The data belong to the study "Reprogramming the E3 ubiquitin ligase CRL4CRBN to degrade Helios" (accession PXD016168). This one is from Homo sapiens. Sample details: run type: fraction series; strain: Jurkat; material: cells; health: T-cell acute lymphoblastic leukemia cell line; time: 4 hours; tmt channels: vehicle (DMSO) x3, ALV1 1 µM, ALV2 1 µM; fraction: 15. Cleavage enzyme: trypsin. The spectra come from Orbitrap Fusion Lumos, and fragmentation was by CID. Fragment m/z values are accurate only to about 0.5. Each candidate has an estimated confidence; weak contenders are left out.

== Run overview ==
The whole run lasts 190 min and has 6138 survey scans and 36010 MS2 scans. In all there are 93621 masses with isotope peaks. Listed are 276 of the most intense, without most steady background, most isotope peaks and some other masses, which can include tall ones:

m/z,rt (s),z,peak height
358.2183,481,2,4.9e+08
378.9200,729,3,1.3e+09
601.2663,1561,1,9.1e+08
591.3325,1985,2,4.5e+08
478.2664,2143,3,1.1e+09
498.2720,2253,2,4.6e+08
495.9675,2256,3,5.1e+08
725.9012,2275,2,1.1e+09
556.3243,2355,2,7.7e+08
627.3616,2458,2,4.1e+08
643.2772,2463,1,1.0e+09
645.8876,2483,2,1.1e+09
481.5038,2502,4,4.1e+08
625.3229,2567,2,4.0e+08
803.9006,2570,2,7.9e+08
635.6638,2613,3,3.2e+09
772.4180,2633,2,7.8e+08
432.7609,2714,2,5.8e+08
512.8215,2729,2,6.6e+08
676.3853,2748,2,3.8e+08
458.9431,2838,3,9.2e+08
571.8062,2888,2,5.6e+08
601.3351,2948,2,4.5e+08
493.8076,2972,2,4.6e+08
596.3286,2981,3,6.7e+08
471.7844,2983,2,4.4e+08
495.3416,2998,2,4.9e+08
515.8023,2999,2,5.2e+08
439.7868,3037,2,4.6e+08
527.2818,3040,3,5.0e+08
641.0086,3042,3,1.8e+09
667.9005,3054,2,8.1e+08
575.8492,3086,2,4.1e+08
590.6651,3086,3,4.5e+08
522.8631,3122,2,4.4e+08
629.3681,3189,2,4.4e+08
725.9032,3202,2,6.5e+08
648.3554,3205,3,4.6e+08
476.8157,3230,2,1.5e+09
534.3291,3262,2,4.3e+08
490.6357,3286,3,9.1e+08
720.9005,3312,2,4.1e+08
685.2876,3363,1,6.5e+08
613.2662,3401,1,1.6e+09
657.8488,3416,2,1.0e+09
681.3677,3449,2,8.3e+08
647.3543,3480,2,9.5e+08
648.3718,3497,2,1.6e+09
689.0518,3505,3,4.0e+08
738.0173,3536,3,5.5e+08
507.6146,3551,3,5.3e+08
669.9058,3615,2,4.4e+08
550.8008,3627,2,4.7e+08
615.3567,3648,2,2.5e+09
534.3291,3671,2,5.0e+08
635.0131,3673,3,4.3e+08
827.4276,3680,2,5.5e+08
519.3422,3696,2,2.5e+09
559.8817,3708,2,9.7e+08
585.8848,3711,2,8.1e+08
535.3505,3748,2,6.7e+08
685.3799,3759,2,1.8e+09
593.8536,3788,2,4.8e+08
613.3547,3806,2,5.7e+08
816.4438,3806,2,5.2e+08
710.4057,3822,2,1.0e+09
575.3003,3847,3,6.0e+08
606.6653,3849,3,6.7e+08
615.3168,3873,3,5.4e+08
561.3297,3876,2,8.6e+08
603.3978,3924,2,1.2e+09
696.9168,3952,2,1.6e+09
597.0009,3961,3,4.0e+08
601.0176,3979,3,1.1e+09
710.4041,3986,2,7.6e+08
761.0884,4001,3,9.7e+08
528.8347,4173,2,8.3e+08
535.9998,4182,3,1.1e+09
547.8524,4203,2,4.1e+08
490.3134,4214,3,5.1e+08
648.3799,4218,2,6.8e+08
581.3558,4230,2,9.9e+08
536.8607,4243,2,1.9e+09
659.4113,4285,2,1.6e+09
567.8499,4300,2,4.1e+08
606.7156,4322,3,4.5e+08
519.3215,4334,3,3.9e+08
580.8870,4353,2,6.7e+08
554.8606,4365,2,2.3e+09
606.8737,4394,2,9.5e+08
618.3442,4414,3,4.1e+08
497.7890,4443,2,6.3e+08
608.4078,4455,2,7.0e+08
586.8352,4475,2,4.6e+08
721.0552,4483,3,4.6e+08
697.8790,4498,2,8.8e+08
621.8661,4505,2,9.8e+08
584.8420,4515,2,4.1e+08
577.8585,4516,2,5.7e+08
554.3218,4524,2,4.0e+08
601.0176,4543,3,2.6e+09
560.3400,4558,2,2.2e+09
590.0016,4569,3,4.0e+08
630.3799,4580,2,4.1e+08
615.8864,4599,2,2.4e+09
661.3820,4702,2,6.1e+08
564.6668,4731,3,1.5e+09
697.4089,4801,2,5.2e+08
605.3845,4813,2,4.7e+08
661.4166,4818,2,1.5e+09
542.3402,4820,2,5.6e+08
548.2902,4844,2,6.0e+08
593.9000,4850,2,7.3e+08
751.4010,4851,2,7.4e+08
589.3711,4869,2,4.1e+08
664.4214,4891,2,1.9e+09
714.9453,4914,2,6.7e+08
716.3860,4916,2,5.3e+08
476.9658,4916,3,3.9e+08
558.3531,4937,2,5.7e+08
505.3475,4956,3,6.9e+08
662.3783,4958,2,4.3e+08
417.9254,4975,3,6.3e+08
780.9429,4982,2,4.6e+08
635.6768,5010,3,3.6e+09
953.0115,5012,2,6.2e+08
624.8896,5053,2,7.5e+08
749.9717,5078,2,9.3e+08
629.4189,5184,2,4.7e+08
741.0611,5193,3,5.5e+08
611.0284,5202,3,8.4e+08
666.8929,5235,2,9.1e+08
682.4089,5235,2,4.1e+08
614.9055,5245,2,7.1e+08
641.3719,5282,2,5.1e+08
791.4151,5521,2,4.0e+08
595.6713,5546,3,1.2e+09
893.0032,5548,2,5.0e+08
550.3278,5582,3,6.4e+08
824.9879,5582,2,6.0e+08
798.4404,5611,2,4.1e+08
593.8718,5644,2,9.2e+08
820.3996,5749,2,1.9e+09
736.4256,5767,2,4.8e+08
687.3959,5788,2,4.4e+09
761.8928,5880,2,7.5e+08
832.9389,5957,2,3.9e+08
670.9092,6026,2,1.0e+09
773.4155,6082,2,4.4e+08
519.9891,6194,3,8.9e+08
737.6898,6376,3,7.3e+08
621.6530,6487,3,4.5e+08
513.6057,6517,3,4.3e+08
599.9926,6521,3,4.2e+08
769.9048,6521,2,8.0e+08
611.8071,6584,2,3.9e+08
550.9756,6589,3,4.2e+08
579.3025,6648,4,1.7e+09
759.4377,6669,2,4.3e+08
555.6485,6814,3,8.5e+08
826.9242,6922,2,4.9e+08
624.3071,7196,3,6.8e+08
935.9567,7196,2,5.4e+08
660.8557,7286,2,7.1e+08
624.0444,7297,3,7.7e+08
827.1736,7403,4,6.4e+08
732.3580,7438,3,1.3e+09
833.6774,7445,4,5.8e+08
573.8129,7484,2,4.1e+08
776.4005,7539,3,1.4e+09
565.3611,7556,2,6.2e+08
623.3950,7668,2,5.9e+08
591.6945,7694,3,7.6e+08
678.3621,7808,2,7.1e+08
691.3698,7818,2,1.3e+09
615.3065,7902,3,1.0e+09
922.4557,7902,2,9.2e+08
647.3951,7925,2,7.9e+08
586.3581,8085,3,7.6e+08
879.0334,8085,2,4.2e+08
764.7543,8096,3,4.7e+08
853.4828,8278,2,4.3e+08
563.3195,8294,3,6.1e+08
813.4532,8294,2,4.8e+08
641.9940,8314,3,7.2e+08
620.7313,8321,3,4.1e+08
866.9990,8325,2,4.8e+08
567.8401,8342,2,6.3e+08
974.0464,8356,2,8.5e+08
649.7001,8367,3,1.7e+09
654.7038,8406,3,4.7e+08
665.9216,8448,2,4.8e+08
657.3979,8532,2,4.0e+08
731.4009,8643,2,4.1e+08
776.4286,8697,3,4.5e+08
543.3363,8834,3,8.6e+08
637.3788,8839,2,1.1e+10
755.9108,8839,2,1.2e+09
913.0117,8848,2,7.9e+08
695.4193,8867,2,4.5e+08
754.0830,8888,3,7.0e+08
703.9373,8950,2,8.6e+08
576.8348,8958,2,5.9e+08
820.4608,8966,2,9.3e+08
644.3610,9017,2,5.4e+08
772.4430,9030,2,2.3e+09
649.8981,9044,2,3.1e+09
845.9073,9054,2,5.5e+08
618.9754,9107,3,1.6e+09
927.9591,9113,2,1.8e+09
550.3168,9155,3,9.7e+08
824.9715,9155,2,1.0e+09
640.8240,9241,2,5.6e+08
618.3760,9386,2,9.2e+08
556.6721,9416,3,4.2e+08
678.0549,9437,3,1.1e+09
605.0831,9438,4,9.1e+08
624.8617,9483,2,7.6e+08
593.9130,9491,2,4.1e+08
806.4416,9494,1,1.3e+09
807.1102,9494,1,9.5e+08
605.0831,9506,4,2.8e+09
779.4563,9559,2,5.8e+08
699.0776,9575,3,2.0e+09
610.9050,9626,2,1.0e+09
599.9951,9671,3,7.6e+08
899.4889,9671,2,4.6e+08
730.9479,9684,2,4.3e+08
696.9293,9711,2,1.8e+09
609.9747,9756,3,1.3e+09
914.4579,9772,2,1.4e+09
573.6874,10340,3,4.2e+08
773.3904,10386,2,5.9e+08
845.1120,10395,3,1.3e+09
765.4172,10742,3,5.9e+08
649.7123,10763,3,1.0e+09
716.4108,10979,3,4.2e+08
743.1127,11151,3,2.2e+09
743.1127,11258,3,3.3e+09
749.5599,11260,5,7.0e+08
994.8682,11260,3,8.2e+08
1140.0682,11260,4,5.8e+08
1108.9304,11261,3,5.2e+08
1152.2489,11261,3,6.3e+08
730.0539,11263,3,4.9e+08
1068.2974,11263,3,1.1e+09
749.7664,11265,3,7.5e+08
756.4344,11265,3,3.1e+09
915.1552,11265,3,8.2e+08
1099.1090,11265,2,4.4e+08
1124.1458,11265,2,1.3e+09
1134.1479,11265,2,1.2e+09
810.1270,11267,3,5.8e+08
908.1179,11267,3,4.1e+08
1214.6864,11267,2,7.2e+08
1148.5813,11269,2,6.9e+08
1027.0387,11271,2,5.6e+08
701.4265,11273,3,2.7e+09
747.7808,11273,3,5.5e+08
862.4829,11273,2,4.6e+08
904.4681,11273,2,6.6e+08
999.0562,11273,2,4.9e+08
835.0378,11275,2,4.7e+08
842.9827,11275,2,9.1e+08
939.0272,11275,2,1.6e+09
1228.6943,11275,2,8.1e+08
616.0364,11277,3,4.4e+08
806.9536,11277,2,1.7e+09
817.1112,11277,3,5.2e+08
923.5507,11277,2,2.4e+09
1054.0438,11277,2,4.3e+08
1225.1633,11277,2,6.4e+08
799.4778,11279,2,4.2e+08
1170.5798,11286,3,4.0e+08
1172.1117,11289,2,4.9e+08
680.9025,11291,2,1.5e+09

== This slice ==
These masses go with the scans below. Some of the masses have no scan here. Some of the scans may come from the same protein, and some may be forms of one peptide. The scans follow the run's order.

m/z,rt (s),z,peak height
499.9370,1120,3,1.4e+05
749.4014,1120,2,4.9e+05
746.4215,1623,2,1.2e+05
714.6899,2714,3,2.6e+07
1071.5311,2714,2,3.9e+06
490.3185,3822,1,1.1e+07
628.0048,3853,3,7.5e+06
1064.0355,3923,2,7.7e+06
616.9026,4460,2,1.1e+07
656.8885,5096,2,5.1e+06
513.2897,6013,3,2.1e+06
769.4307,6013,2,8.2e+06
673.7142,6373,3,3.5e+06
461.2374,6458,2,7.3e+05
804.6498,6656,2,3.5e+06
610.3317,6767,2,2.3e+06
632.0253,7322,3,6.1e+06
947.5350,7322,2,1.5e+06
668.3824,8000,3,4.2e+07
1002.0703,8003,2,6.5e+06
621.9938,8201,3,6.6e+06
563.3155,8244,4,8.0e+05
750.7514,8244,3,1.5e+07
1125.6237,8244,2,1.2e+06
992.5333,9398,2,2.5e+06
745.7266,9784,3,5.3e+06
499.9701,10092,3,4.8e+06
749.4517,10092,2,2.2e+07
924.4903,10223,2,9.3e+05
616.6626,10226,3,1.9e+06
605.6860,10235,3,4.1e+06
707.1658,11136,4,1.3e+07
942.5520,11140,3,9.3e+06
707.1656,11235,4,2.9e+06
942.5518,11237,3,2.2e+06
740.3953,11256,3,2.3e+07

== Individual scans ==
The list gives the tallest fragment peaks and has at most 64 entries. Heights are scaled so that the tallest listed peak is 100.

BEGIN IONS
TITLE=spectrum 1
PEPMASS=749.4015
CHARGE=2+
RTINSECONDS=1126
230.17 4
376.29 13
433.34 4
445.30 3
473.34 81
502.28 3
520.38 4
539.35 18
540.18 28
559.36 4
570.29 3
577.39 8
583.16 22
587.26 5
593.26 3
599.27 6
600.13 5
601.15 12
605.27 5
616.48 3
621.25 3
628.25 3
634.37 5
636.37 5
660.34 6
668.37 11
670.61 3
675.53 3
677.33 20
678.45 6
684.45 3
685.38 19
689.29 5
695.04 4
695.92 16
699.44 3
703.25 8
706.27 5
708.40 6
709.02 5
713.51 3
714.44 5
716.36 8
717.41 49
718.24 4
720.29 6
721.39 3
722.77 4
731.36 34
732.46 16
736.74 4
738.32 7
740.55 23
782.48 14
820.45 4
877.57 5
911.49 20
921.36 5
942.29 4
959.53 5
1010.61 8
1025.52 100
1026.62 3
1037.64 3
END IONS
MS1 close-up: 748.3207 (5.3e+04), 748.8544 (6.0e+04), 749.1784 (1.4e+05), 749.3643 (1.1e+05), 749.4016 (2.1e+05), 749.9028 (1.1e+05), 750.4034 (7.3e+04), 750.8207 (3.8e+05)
What each peak is: y1 376.29, y2 473.34, y4 675.53, b2 445.30, b4 660.34, b7 1025.52, y3-H2O 570.29, y5-H2O 820.45, parent-H2O++ 740.55, b7 13C 1026.62
Putative IDs:
  [TMT6plex]-QSSQYSDPK[TMT6plex] (0.95)

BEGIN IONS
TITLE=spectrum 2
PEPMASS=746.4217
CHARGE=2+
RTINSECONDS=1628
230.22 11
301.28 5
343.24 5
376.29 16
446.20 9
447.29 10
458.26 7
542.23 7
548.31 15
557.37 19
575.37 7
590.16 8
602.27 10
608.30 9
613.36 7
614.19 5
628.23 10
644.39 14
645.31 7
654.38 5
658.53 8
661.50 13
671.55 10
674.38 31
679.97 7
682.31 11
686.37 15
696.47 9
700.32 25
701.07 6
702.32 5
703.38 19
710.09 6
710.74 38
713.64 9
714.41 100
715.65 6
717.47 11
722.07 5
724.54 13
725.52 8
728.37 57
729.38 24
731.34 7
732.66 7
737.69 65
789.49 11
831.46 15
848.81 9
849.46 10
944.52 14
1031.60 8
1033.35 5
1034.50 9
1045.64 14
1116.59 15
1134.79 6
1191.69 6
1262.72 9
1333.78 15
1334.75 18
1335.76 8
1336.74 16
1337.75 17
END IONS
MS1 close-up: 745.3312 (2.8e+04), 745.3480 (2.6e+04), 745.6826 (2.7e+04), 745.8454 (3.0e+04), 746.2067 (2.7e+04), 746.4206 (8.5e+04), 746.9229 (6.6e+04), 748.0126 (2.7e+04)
What each peak is: y1 376.29, y2 447.29, y3 548.31, y4 661.50, y5 789.49, y7 1031.60, y8 1191.69, b1 301.28, b3 575.37, b4 703.38, b5 831.46, b6 944.52, b7 1045.64, b8 1116.59, y4-NH3 644.39, b3-H2O 557.37, b4-NH3 686.37, parent-H2O++ 737.69, y4-NH3 13C 645.31
Putative IDs:
  [TMT6plex]-AC[Carbamidomethyl]NQQLTAK[TMT6plex] (0.99)

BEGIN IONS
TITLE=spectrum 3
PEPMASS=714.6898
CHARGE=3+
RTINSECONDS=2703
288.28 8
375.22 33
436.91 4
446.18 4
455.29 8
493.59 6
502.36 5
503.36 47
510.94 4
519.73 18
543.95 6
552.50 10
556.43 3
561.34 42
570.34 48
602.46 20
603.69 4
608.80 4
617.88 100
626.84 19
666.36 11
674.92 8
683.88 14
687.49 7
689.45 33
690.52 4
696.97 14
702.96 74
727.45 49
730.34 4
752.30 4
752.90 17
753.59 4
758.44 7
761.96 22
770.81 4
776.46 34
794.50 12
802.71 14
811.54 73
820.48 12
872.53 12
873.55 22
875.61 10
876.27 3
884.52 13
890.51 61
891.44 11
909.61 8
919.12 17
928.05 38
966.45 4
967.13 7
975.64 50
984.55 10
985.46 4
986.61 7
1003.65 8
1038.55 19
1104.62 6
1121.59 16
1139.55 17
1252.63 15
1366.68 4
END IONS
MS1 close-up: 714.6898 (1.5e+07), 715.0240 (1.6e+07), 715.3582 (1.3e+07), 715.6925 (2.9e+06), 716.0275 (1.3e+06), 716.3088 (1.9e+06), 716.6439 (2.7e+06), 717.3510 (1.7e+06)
What each peak is: y2 288.28, y3 375.22, y4 503.36, y5 602.46, y6 689.45, y7 776.46, y8 890.51, y9 1003.65, y10 1104.62, b4 666.36, b5 794.50, b6 909.61, b6++ 455.29, b7 1038.55, b7++ 519.73, b8 1139.55, b8++ 570.34, b9 1252.63, b9++ 626.84, b10 1366.68, b10++ 683.88, b11++ 727.45, b12++ 770.81, b13++ 820.48, b14++ 884.52, b15++ 928.05, b16++ 984.55, y7-H2O 758.44, y8-H2O 872.53, y8-H2O++ 436.91, y9-NH3 986.61, y10-H2O++ 543.95, b8-H2O 1121.59, b8-H2O++ 561.34, b12-H2O++ 761.96, b13-H2O++ 811.54, b14-H2O++ 875.61, b15-H2O++ 919.12, b16-H2O++ 975.64, y6 13C 690.52
Putative IDs:
  [TMT6plex]-TSTM[Oxidation]QDETLNSSVQSIR (0.99)

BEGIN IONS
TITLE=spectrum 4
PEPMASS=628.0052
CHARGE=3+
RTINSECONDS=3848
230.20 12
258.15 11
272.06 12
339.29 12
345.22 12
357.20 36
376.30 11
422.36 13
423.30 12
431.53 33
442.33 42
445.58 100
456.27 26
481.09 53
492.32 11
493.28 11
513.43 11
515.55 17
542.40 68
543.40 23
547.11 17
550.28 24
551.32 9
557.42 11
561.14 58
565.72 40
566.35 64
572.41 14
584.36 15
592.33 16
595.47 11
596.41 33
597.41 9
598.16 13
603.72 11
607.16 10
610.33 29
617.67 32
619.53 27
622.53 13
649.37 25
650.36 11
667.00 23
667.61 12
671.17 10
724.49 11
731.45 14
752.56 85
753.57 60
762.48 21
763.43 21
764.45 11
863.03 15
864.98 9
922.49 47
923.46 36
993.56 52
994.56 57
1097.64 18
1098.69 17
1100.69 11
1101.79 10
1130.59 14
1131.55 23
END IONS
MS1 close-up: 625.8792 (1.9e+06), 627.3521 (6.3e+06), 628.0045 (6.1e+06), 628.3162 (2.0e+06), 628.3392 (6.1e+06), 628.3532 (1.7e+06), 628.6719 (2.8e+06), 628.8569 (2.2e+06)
What each peak is: y3 422.36, y4 550.28, y5 649.37, y6 762.48, y7 922.49, y8 993.56, y9 1130.59, y9++ 565.72, y11++ 671.17, b3 542.40, b5 752.56, b6++ 445.58, b7++ 481.09, b8++ 561.14, b9++ 617.67, b10++ 667.00, b3 13C 543.40, y4 13C 551.32, y5 13C 650.36
Putative IDs:
  [TMT6plex]-LAQPLHAC[Carbamidomethyl]LVQC[Carbamidomethyl]SR (0.99)

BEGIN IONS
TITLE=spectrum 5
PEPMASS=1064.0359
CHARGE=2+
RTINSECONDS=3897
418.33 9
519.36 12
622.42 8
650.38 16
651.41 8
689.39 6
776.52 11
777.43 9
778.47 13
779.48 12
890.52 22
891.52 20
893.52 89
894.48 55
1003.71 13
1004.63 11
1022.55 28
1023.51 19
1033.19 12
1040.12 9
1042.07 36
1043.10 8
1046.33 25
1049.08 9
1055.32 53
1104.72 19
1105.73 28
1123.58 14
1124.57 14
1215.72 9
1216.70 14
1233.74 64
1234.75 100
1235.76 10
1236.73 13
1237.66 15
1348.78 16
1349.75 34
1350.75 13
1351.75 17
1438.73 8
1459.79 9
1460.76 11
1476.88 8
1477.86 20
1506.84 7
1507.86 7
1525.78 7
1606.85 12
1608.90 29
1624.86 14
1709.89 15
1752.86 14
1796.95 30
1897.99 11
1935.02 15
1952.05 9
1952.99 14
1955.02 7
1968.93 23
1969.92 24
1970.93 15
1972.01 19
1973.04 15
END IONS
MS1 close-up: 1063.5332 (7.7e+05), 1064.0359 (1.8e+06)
What each peak is: y6 689.39, y7 776.52, y8 890.52, y9 1003.71, y10 1104.72, y11 1233.74, y12 1348.78, y13 1477.86, y14 1608.90, y15 1709.89, y16 1796.95, b2 418.33, b3 519.36, b4 650.38, b5 779.48, b7 1023.51, b8 1124.57, b9 1237.66, b10 1351.75, b11 1438.73, b12 1525.78, b13 1624.86, b14 1752.86, b16 1952.99, y11-H2O 1215.72, y11-NH3 1216.70, y13-H2O 1459.79, y13-NH3 1460.76, b12-H2O 1507.86, b13-H2O 1606.85, b16-H2O 1935.02, a4 622.42, parent-H2O++ 1055.32, b4 13C 651.41
Putative IDs:
  [TMT6plex]-TSTMQ[Deamidated]DETLNSSVQSIR (0.40)
  [TMT6plex]-TSTMQDETLN[Deamidated]SSVQSIR (0.35)
  [TMT6plex]-TSTMQDETLNSSVQSIR as its M+1 isotope (0.10)

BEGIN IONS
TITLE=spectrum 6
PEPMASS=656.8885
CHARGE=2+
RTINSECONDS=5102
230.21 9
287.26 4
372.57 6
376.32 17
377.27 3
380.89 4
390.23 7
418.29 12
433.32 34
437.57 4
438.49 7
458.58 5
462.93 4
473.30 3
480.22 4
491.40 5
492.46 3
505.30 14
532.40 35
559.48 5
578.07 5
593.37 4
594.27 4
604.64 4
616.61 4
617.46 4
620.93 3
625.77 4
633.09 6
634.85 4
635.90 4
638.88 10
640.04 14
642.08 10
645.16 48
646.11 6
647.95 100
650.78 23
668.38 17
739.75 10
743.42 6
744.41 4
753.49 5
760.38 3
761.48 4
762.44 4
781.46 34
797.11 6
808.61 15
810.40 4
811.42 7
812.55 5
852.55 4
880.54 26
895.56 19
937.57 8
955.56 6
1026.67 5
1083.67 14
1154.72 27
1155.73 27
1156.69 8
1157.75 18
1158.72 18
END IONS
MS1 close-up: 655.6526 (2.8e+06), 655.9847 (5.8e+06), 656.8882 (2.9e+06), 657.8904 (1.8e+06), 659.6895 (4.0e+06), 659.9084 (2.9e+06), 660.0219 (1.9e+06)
What each peak is: y1 376.32, y2 433.32, y3 532.40, y5 808.61, y6 895.56, y7 1026.67, b1 287.26, b2 418.29, b3 505.30, b4 668.38, b5 781.46, b6 880.54, b7 937.57, a2 390.23, a5 753.49, a6 852.55, parent-H2O++ 647.95, y1 13C 377.27
Putative IDs:
  [TMT6plex]-GMSYIVGK[TMT6plex] (0.99)

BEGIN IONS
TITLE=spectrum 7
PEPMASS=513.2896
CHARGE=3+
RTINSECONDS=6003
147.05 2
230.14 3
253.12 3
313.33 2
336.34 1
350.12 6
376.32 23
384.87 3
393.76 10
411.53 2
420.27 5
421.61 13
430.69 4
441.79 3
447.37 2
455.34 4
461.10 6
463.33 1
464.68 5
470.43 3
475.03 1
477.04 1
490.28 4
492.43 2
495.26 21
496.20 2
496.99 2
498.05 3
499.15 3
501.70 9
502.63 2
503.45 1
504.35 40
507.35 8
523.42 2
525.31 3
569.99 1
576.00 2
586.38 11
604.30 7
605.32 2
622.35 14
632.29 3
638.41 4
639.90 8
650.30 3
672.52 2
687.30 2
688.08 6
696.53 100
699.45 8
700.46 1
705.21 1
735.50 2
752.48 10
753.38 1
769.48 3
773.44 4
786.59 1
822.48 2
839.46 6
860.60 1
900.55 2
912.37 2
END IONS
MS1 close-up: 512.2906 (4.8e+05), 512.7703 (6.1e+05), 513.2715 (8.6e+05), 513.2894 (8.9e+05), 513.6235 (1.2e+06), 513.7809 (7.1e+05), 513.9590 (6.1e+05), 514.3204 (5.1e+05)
What each peak is: y1 147.05, y4 525.31, y5 638.41, y6 752.48, y7 839.46, y7++ 420.27, b3 586.38, b4 699.45, b5++ 393.76, b6 900.55, b8++ 576.00, b9++ 639.90, b10++ 696.53, y7-NH3 822.48, b5-NH3 769.48, b6-H2O++ 441.79, b4 13C 700.46, y6 13C 753.38
Putative IDs:
  [TMT6plex]-IENLSNLHQLQ (0.99)

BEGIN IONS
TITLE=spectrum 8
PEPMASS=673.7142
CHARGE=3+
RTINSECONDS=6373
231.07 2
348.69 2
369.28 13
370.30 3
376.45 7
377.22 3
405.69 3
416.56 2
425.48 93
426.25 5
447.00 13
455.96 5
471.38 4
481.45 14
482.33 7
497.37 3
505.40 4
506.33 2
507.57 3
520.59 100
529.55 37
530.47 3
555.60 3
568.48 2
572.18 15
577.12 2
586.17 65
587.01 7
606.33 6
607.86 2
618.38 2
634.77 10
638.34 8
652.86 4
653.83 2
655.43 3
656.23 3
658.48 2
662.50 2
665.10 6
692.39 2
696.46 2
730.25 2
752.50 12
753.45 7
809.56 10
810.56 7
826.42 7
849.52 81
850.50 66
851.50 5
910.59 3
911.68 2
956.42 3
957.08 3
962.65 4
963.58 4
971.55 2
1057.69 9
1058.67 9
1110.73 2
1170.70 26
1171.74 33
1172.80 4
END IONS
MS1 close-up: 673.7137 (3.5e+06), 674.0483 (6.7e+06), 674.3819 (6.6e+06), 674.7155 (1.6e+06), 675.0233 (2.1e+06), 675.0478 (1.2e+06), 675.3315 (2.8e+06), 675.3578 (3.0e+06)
What each peak is: y3 369.28, y4 497.37, y6 655.43, y7 752.50, y8 849.52, y8++ 425.48, y9 962.65, b2 471.38, b4 696.46, b5 809.56, b6 910.59, b7 1057.69, b7++ 529.55, b8 1170.70, b8++ 586.17, b9++ 634.77, y6-NH3 638.34, y3 13C 370.30, y7 13C 753.45, b5 13C 810.56
Putative IDs:
  [TMT6plex]-LQPQITM[Oxidation]IPPSAQPPR (0.99)

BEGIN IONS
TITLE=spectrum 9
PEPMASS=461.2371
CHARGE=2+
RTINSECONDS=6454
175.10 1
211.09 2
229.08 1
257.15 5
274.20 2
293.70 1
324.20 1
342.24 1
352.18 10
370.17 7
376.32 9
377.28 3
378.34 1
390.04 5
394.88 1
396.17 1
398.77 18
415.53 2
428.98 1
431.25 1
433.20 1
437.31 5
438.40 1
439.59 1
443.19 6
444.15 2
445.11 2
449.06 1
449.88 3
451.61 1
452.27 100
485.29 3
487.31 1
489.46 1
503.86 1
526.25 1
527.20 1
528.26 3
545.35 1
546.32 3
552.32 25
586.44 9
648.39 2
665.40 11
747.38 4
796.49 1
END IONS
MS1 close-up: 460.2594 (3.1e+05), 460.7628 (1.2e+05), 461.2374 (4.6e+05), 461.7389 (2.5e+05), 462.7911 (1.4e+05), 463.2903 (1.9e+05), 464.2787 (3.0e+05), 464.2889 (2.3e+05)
What each peak is: none made
Putative IDs: unknown

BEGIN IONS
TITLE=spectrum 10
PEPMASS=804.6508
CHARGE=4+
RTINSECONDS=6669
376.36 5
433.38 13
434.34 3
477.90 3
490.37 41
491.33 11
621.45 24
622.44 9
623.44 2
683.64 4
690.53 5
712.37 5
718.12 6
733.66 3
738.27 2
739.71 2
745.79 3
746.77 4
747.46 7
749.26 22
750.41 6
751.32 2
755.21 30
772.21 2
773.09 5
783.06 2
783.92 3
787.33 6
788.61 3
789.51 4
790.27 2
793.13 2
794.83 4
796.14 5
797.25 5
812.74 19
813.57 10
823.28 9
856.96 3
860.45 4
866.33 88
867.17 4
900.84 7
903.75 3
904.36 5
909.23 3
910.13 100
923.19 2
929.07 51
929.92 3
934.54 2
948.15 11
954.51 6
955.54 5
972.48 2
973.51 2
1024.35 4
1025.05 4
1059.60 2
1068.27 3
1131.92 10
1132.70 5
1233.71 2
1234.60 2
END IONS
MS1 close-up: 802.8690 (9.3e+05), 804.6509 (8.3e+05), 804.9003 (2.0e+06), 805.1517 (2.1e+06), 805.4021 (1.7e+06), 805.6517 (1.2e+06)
What each peak is: y1 376.36, y2 433.38, y3 490.37, y4 621.45, y7 954.51, b6 934.54, b13++ 812.74, b19++ 1131.92, b21++ 1233.71, y2 13C 434.34, y3 13C 491.33, y4 13C 622.44
Putative IDs:
  [TMT6plex]-SNQLFN[Deamidated]GHGGHIMPPTQSQFGEMGGK[TMT6plex] (0.80)
  [TMT6plex]-SN[Deamidated]QLFNGHGGHIMPPTQSQFGEMGGK[TMT6plex] (0.10)

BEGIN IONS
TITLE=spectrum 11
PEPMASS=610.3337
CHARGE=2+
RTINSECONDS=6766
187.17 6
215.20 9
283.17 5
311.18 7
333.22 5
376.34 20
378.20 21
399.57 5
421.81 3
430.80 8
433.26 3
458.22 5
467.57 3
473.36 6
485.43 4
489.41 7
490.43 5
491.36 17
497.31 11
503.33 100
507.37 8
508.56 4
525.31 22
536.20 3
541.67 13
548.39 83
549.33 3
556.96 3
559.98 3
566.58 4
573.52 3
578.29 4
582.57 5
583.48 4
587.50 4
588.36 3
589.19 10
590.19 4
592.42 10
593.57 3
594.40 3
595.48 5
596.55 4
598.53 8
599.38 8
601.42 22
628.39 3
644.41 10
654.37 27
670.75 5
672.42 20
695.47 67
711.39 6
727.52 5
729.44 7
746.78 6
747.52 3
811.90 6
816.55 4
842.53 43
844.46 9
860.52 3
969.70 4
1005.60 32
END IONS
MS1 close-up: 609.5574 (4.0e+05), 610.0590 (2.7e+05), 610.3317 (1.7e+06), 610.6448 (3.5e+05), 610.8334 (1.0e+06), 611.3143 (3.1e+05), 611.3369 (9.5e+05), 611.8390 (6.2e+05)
What each peak is: y1 376.34, y2 491.36, y3 548.39, y4 695.47, y5 842.53, y5++ 421.81, y6 1005.60, y6++ 503.33, b2 215.20, b3 378.20, b4 525.31, b5 672.42, b6 729.44, b7 844.46, y2-H2O 473.36, b4-H2O 507.37, b5-H2O 654.37, b6-H2O 711.39, a2 187.17, a4 497.31, a5 644.41, parent-H2O++ 601.42, y3 13C 549.33
Putative IDs:
  TIYFFGDK[TMT6plex] (0.99)

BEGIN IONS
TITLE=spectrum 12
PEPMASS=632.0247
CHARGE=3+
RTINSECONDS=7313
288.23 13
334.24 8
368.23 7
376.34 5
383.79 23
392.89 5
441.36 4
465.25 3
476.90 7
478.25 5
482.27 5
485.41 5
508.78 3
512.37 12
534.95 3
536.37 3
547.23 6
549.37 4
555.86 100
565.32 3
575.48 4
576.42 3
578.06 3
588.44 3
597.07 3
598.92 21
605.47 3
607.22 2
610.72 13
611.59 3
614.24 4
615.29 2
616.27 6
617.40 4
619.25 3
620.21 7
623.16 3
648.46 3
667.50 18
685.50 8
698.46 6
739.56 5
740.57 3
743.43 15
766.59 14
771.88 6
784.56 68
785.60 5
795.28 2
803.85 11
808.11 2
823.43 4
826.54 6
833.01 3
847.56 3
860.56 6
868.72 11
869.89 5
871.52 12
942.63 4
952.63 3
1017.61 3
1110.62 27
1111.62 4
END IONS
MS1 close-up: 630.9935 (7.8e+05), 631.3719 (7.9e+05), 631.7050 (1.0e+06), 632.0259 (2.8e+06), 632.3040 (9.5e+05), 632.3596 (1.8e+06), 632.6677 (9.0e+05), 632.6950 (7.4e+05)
What each peak is: y2 288.23, y6 743.43, y7 871.52, y8 942.63, y10 1110.62, y10++ 555.86, y11++ 605.47, b3 485.41, b5 685.50, b6 784.56, b8 952.63, b8++ 476.90, b9++ 512.37, b14++ 803.85, b15++ 860.56, b5-H2O 667.50, b6-H2O 766.59, b6 13C 785.60, y10 13C 1111.62
Putative IDs:
  [TMT6plex]-AAILSVPAAQNPEDLR (0.99)

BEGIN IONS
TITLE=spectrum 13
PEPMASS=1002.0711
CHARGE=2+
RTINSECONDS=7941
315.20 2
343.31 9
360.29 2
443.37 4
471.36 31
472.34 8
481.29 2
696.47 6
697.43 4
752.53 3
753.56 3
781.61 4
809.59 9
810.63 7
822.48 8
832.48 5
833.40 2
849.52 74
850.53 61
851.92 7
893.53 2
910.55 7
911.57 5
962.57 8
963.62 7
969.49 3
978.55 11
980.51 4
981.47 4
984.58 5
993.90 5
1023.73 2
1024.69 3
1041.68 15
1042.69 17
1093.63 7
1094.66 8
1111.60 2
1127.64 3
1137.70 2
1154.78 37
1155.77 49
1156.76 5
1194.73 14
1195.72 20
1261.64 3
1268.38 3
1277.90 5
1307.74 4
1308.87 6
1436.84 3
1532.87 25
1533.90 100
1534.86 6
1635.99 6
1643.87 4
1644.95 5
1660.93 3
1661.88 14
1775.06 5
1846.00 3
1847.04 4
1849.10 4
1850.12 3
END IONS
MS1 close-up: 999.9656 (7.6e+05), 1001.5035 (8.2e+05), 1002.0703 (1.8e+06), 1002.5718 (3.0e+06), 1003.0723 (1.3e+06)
Relative to scan 8, this peptide measures about 15.99 Da lighter. Recurring here: scan 8's b2, b4, b5, b6, y7, y8 and y9. Moved by the same mass: scan 8's b7 to 1041.68, b8 to 1154.78.
What each peak is: y7 752.53, y8 849.52, y9 962.57, y10 1093.63, y11 1194.73, y12 1307.74, y14 1532.87, y15 1660.93, b1 343.31, b2 471.36, b4 696.47, b5 809.59, b6 910.55, b7 1041.68, b8 1154.78, y8-NH3 832.48, y15-NH3 1643.87, b6-NH3 893.53, b7-H2O 1023.73, b7-NH3 1024.69, b8-NH3 1137.70, a1 315.20, a2 443.37, a5 781.61, b2 13C 472.34, y8-NH3 13C 833.40, b6 13C 911.57
Putative IDs:
  [TMT6plex]-LQPQITMIPPSAQPPR (0.99)

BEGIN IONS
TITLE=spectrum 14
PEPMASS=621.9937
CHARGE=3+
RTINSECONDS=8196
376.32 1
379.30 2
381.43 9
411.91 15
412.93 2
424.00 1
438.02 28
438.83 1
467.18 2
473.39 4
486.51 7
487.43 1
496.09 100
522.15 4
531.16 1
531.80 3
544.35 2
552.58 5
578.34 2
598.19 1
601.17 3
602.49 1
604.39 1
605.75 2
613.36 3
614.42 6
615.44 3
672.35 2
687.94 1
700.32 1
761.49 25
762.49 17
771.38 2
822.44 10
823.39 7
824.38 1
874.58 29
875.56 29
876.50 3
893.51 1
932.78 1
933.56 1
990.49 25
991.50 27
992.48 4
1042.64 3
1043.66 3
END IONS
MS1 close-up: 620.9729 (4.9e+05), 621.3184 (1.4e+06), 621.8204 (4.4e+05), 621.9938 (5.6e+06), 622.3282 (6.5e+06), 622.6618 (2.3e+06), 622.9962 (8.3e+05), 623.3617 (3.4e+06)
What each peak is: y7 822.44, y7++ 411.91, y9 990.49, y9++ 496.09, y10++ 552.58, b4 614.42, b5 761.49, b5++ 381.43, b6 874.58, b6++ 438.02, b7++ 486.51, b8 1042.64, b8++ 522.15, b4 13C 615.44
Putative IDs:
  [TMT6plex]-DLGVFIPAPM[Oxidation]AQGM[Oxidation]R (0.99)

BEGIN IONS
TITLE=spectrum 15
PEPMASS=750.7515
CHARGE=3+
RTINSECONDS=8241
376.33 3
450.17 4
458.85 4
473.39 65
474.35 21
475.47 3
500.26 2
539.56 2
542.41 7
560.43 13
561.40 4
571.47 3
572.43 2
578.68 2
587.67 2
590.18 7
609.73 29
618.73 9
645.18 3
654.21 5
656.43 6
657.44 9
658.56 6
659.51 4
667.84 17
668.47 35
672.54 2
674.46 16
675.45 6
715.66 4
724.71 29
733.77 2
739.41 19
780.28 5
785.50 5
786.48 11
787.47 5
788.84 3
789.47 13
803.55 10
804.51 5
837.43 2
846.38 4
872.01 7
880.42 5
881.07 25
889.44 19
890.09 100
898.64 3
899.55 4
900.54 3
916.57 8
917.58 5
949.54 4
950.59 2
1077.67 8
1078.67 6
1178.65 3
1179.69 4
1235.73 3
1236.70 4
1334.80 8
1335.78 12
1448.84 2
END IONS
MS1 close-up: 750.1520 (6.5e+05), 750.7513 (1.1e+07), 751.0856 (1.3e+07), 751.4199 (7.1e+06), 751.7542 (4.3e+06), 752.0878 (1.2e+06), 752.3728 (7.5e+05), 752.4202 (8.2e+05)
What each peak is: y1 376.33, y2 473.39, y3 560.43, y4 674.46, y5 803.55, y6 916.57, y6++ 458.85, b3 571.47, b4 672.54, b5 786.48, b6 949.54, b7 1077.67, b8 1178.65, b9 1235.73, b9++ 618.73, b10 1334.80, b10++ 667.84, b11++ 724.71, b14++ 889.44, y3-H2O 542.41, y4-H2O 656.43, y4-NH3 657.44, y5-H2O 785.50, y6-H2O 898.64, y6-NH3 899.55, y2 13C 474.35, y3 13C 561.40, y4 13C 675.45, b5 13C 787.47, y5 13C 804.51, y6-NH3 13C 900.54, y6 13C 917.58, b6 13C 950.59, b7 13C 1078.67
Putative IDs:
  [TMT6plex]-DLLTNYQTGVLENSPK[TMT6plex] (0.99)

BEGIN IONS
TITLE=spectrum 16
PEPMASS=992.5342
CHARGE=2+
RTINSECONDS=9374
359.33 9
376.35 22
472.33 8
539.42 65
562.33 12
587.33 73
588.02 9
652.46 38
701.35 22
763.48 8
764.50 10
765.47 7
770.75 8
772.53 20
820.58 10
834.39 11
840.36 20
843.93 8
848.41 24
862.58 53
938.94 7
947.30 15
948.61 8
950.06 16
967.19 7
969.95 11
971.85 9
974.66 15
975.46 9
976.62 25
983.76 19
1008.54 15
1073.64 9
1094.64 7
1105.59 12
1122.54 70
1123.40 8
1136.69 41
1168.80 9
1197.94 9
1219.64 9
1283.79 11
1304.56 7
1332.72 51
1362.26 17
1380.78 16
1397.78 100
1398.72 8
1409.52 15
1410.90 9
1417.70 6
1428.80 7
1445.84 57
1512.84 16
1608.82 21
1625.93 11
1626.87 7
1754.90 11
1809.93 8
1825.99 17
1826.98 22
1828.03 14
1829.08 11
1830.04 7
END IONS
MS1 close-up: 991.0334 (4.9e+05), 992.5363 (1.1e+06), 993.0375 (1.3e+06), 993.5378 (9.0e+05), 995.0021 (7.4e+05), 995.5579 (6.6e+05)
What each peak is: y1 376.35, y2 539.42, y3 652.46, y5 862.58, y6 976.62, y7 1136.69, y8 1283.79, y9 1397.78, y10 1512.84, y11 1625.93, b1 359.33, b2 472.33, b3 587.33, b4 701.35, b5 848.41, b6 1008.54, b7 1122.54, b8 1219.64, b9 1332.72, b10 1445.84, b11 1608.82, y9-NH3 1380.78, b7-NH3 1105.59, b10-NH3 1428.80, a7 1094.64, a9 1304.56, a10 1417.70, parent-H2O++ 983.76, b7 13C 1123.40, y9 13C 1398.72, y11 13C 1626.87
Putative IDs:
  [TMT6plex]-ELDNFC[Carbamidomethyl]NPIIYK[TMT6plex] (0.99)

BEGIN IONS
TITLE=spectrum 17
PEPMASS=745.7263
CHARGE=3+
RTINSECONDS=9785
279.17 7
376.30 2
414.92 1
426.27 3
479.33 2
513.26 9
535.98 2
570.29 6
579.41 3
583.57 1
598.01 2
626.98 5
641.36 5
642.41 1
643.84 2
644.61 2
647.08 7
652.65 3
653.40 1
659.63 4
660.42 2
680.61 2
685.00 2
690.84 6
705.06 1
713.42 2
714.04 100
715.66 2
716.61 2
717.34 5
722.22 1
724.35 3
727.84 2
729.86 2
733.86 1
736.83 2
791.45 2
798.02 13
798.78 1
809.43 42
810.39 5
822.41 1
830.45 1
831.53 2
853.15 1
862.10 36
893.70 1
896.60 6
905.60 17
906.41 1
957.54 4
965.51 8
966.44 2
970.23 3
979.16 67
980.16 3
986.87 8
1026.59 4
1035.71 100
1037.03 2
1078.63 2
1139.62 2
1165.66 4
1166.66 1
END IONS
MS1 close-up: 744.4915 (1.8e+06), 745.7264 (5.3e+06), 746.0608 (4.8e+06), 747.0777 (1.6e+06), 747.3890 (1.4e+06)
What each peak is: y2 279.17, y3 426.27, y4 513.26, y5 641.36, y7 809.43, y8 965.51, y9 1078.63, y10 1165.66, b5 713.42, b7 957.54, b9++ 579.41, b11++ 714.04, b14++ 862.10, b15++ 905.60, b16++ 979.16, b17++ 1035.71, y7-H2O 791.45, b10-H2O++ 626.98, b15-H2O++ 896.60, b17-H2O++ 1026.59, y8 13C 966.44, y10 13C 1166.66
Putative IDs:
  [TMT6plex]-GQLNADEISLRPAQSFLM[Oxidation] (0.99)

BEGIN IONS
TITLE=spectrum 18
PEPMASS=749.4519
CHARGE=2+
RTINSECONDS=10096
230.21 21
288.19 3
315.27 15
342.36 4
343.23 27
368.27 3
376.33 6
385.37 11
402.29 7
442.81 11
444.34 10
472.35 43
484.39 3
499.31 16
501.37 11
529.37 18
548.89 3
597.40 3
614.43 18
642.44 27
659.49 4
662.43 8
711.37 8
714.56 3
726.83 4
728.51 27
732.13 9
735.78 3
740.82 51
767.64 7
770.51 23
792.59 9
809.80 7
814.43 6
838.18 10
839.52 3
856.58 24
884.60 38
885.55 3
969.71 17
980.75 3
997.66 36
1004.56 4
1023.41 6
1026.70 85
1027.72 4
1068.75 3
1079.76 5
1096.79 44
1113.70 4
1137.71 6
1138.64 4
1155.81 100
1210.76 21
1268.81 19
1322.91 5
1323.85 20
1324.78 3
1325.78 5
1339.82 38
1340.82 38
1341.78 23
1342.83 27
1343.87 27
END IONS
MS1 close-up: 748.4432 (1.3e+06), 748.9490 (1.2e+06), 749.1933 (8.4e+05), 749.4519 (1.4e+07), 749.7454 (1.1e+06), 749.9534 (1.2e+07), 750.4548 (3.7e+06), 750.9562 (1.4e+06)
What each peak is: y2 288.19, y3 402.29, y5 614.43, y6 728.51, y7 856.58, y8 969.71, y9 1026.70, y10 1155.81, b1 343.23, b2 472.35, b3 529.37, b4 642.44, b5 770.51, b6 884.60, b7 997.66, b8 1096.79, b9 1210.76, b10 1323.85, y3-NH3 385.37, y4-NH3 484.39, y5-NH3 597.40, y7-NH3 839.52, y10-H2O 1137.71, b7-NH3 980.75, b8-NH3 1079.76, a1 315.27, a2 444.34, a8 1068.75, y4 or a3 501.37, parent-H2O++ 740.82, b6 13C 885.55, y9 13C 1027.72, b10 13C 1324.78
Putative IDs:
  [TMT6plex]-IEGLQNLVNLR (0.99)

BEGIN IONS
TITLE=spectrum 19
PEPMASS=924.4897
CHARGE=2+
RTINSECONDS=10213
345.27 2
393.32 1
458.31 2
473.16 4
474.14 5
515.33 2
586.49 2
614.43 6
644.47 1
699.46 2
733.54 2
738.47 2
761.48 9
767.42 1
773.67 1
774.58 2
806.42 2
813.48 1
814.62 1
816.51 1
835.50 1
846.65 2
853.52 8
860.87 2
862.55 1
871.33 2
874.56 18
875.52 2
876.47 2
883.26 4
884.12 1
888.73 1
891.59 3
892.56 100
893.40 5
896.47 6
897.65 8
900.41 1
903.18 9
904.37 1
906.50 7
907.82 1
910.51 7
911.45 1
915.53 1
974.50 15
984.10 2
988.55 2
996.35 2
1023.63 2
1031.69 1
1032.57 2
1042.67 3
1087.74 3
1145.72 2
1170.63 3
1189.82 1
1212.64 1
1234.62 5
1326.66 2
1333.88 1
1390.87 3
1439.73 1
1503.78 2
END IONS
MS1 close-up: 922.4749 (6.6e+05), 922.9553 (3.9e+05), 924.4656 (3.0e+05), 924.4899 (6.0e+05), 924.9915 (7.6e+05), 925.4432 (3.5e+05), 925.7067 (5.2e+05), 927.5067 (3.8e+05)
Compared with scan 14, this peptide measures about 15.99 Da lighter. The peaks in common include scan 14's b4, b5, b6 and b8. Shifted by that mass: scan 14's y9 to 974.50.
What each peak is: y9 974.50, y10 1087.74, y11 1234.62, y13 1390.87, b1 345.27, b4 614.43, b5 761.48, b6 874.56, b8 1042.67, b6 13C 875.52
Putative IDs:
  [TMT6plex]-DLGVFIPAPM[Oxidation]AQGMR (0.90)
  [TMT6plex]-DLGVFIPAPMAQGM[Oxidation]R (0.10)

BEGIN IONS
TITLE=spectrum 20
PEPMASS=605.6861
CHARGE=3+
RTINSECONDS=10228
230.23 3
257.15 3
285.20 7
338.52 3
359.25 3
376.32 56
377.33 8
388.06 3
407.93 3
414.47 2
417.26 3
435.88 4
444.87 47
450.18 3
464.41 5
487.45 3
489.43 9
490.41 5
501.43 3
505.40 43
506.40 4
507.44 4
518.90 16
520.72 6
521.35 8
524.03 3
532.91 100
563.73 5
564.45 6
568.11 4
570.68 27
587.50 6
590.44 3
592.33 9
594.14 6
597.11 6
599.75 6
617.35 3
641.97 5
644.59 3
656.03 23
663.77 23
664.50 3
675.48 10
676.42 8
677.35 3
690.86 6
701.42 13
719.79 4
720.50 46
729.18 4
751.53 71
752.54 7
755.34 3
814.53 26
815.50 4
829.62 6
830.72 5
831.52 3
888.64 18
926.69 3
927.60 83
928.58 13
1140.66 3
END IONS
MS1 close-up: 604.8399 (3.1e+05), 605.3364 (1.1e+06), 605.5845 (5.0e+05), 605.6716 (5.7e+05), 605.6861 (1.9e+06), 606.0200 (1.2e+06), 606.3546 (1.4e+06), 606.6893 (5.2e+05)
What each peak is: y1 376.32, y2 505.40, y4 751.53, y5 888.64, y5++ 444.87, y6++ 501.43, y10++ 729.18, b1 359.25, b4 701.42, b5 814.53, b5++ 407.93, b6 927.60, b6++ 464.41, b7++ 532.91, b9++ 656.03, b10++ 720.50, y2-H2O 487.45, y1 13C 377.33, y2 13C 506.40, y4 13C 752.54, b5 13C 815.50, b6 13C 928.58
Putative IDs:
  [TMT6plex]-EVENLLHFVEK[TMT6plex] (0.99)

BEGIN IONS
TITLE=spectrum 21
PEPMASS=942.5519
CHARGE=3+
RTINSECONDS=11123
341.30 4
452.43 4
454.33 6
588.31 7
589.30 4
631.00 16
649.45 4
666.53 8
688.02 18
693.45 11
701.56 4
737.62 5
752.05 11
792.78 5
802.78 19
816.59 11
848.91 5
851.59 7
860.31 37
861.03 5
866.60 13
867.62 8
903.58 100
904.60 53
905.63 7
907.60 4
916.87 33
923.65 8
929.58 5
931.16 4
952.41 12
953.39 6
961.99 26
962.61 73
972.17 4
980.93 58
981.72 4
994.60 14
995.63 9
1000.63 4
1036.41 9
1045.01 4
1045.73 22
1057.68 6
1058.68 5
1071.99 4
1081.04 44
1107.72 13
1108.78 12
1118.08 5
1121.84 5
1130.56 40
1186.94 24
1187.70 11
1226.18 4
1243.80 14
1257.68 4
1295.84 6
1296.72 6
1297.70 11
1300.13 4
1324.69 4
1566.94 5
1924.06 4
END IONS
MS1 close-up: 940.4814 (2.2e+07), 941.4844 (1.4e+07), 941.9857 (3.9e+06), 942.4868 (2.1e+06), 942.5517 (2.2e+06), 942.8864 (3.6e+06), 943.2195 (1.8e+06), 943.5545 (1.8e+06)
What each peak is: y4 693.45, y6 903.58, y6++ 452.43, y7++ 631.00, y8++ 688.02, y9++ 752.05, y10++ 802.78, y11++ 860.31, y12++ 916.87, y13++ 952.41, y14++ 980.93, y15++ 1045.01, y16++ 1081.04, y17++ 1130.56, y18++ 1186.94, b3 341.30, b4 454.33, b6 666.53, b7 737.62, b8 866.60, b9 923.65, b10 994.60, b11 1107.72, b16++ 961.99, b21++ 1226.18, y12-H2O++ 907.60, b6-NH3 649.45, b8 13C 867.62, y6 13C 904.60, b10 13C 995.63
Putative IDs:
  LNIIIVAEGAIDTQNK[TMT6plex]PITSEK[TMT6plex] (0.99)

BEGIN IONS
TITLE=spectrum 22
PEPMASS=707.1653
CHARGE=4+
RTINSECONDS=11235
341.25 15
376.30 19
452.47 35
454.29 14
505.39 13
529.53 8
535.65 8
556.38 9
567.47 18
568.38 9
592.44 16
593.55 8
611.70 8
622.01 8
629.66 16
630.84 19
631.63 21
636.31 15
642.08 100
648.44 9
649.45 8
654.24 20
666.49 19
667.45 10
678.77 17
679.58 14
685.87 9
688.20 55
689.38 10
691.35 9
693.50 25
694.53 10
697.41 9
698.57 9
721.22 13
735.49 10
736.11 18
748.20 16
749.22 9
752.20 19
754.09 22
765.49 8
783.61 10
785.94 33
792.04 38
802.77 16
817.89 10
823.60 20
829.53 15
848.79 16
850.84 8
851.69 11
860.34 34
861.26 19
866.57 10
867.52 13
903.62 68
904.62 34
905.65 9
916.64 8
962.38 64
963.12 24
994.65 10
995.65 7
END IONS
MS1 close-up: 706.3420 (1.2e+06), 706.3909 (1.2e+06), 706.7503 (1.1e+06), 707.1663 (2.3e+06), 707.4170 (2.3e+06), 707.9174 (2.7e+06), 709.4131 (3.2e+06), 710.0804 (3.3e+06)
The same neutral mass as scan 21, in a different charge state, but 2 min later. The peaks in common include scan 21's b16++, y4, y6, y6++, y8++, y9++, y11++ and y12++.
What each peak is: y1 376.30, y2 505.39, y3 592.44, y4 693.50, y6 903.62, y6++ 452.47, y8++ 688.20, y9++ 752.20, y11++ 860.34, y12++ 916.64, b3 341.25, b4 454.29, b5 567.47, b6 666.49, b8 866.57, b10 994.65, b15++ 783.61, b16++ 962.38, y7-H2O++ 622.01, b5 13C 568.38, y3 13C 593.55, b6 13C 667.45, y4 13C 694.53, y6 13C 904.62, b10 13C 995.65
Putative IDs:
  LNIIIVAEGAIDTQNK[TMT6plex]PITSEK[TMT6plex] (0.99)

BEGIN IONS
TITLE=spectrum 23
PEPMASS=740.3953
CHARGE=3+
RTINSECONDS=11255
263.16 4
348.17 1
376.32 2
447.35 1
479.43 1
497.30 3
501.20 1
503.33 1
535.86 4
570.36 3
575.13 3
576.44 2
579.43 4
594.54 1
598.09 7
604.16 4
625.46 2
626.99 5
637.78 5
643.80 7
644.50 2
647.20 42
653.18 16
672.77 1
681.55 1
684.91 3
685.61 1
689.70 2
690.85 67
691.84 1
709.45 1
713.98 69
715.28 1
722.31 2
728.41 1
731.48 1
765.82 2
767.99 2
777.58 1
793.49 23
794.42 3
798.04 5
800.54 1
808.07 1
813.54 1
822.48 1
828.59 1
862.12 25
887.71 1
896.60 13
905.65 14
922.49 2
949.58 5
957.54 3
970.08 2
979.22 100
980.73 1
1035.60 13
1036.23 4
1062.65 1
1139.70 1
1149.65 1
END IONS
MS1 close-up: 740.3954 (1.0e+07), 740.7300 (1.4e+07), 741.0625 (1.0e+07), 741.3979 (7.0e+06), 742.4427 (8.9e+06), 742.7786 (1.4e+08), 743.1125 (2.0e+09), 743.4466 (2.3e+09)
Relative to scan 17, this peptide measures about 15.99 Da lighter. Recurring here: that scan's b7, b9++, b11++, b14++, b15++, b16++ and b17++. Shifted by that mass: that scan's y2 to 263.16, y4 to 497.30, y7 to 793.49, y8 to 949.58, y9 to 1062.65.
What each peak is: y2 263.16, y4 497.30, y7 793.49, y8 949.58, y9 1062.65, y10 1149.65, b7 957.54, b8++ 535.86, b9++ 579.43, b11++ 713.98, b13++ 798.04, b14++ 862.12, b15++ 905.65, b16++ 979.22, b17++ 1035.60, b9-H2O++ 570.36, b10-H2O++ 626.99, b15-H2O++ 896.60, b16-H2O++ 970.08, y7 13C 794.42
Putative IDs:
  [TMT6plex]-GQLNADEISLRPAQSFLM (0.99)

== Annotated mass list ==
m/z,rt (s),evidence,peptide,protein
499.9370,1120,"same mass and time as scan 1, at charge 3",[TMT6plex]-QSSQYSDPK[TMT6plex],KATNA1
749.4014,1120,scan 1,[TMT6plex]-QSSQYSDPK[TMT6plex],KATNA1
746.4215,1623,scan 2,[TMT6plex]-AC[Carbamidomethyl]NQQLTAK[TMT6plex],ESPL1
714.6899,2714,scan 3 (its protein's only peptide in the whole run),[TMT6plex]-TSTM[Oxidation]QDETLNSSVQSIR,ELF1 (rests on one peptide)
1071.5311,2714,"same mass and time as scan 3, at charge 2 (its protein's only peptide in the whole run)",[TMT6plex]-TSTM[Oxidation]QDETLNSSVQSIR,ELF1 (rests on one peptide)
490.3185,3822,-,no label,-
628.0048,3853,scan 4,[TMT6plex]-LAQPLHAC[Carbamidomethyl]LVQC[Carbamidomethyl]SR,ESPL1
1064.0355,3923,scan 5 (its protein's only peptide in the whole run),[TMT6plex]-TSTMQ[Deamidated]DETLNSSVQSIR (uncertain),ELF1 (rests on one peptide)
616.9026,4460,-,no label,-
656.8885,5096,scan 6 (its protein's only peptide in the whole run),[TMT6plex]-GMSYIVGK[TMT6plex],NT5DC3 (rests on one peptide)
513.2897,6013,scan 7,[TMT6plex]-IENLSNLHQLQ,PPP1R7
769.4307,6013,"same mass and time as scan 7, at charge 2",[TMT6plex]-IENLSNLHQLQ,PPP1R7
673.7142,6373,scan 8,[TMT6plex]-LQPQITM[Oxidation]IPPSAQPPR,EIF4G2
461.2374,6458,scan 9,no label,-
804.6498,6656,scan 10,[TMT6plex]-SNQLFN[Deamidated]GHGGHIMPPTQSQFGEMGGK[TMT6plex] (site uncertain),EIF4G2
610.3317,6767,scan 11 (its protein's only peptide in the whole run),TIYFFGDK[TMT6plex],PMM2 (rests on one peptide)
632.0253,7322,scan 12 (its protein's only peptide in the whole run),[TMT6plex]-AAILSVPAAQNPEDLR,NPRL3 (rests on one peptide)
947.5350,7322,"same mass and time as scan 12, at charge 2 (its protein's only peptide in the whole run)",[TMT6plex]-AAILSVPAAQNPEDLR,NPRL3 (rests on one peptide)
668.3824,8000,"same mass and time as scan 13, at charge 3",[TMT6plex]-LQPQITMIPPSAQPPR,EIF4G2
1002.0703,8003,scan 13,[TMT6plex]-LQPQITMIPPSAQPPR,EIF4G2
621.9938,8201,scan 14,[TMT6plex]-DLGVFIPAPM[Oxidation]AQGM[Oxidation]R,EIF4G2
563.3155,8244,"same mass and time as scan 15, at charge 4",[TMT6plex]-DLLTNYQTGVLENSPK[TMT6plex],RAD54L2
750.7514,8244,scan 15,[TMT6plex]-DLLTNYQTGVLENSPK[TMT6plex],RAD54L2
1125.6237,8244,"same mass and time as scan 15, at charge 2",[TMT6plex]-DLLTNYQTGVLENSPK[TMT6plex],RAD54L2
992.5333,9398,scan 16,[TMT6plex]-ELDNFC[Carbamidomethyl]NPIIYK[TMT6plex],HSPA4L
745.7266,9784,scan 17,[TMT6plex]-GQLNADEISLRPAQSFLM[Oxidation],EIF4G2
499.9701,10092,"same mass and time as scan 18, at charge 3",[TMT6plex]-IEGLQNLVNLR,PPP1R7
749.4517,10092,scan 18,[TMT6plex]-IEGLQNLVNLR,PPP1R7
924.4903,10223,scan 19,[TMT6plex]-DLGVFIPAPM[Oxidation]AQGMR (site uncertain),EIF4G2
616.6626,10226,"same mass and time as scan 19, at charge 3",[TMT6plex]-DLGVFIPAPM[Oxidation]AQGMR (site uncertain),EIF4G2
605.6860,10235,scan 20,[TMT6plex]-EVENLLHFVEK[TMT6plex],RAD54L2
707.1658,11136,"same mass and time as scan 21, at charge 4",LNIIIVAEGAIDTQNK[TMT6plex]PITSEK[TMT6plex],PFKP
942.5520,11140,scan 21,LNIIIVAEGAIDTQNK[TMT6plex]PITSEK[TMT6plex],PFKP
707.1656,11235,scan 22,LNIIIVAEGAIDTQNK[TMT6plex]PITSEK[TMT6plex],PFKP
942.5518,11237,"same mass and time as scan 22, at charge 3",LNIIIVAEGAIDTQNK[TMT6plex]PITSEK[TMT6plex],PFKP
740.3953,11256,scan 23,[TMT6plex]-GQLNADEISLRPAQSFLM,EIF4G2

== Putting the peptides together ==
- Scans 2 and 4: 2 peptides of Separin (ESPL1, Q14674). These scans cover residues 56-64 and 120-133 of its 2120 residues.
- Scans 7 and 18: 2 peptides of Protein phosphatase 1 regulatory subunit 7 (PPP1R7, Q15435). These scans cover residues 179-189 and 245-255 of its 360 residues.
- Scans 8, 10, 13, 14, 17, 19 and 23: 4 peptides of Eukaryotic translation initiation factor 4 gamma 2 (EIF4G2, P78344). These scans cover residues 333-347, 403-428, 465-482 and 490-505 of its 907 residues.
- Scans 15 and 20: 2 peptides of Helicase ARIP4 (RAD54L2, Q9Y4B4). These scans cover residues 707-722 and 902-912 of its 1467 residues.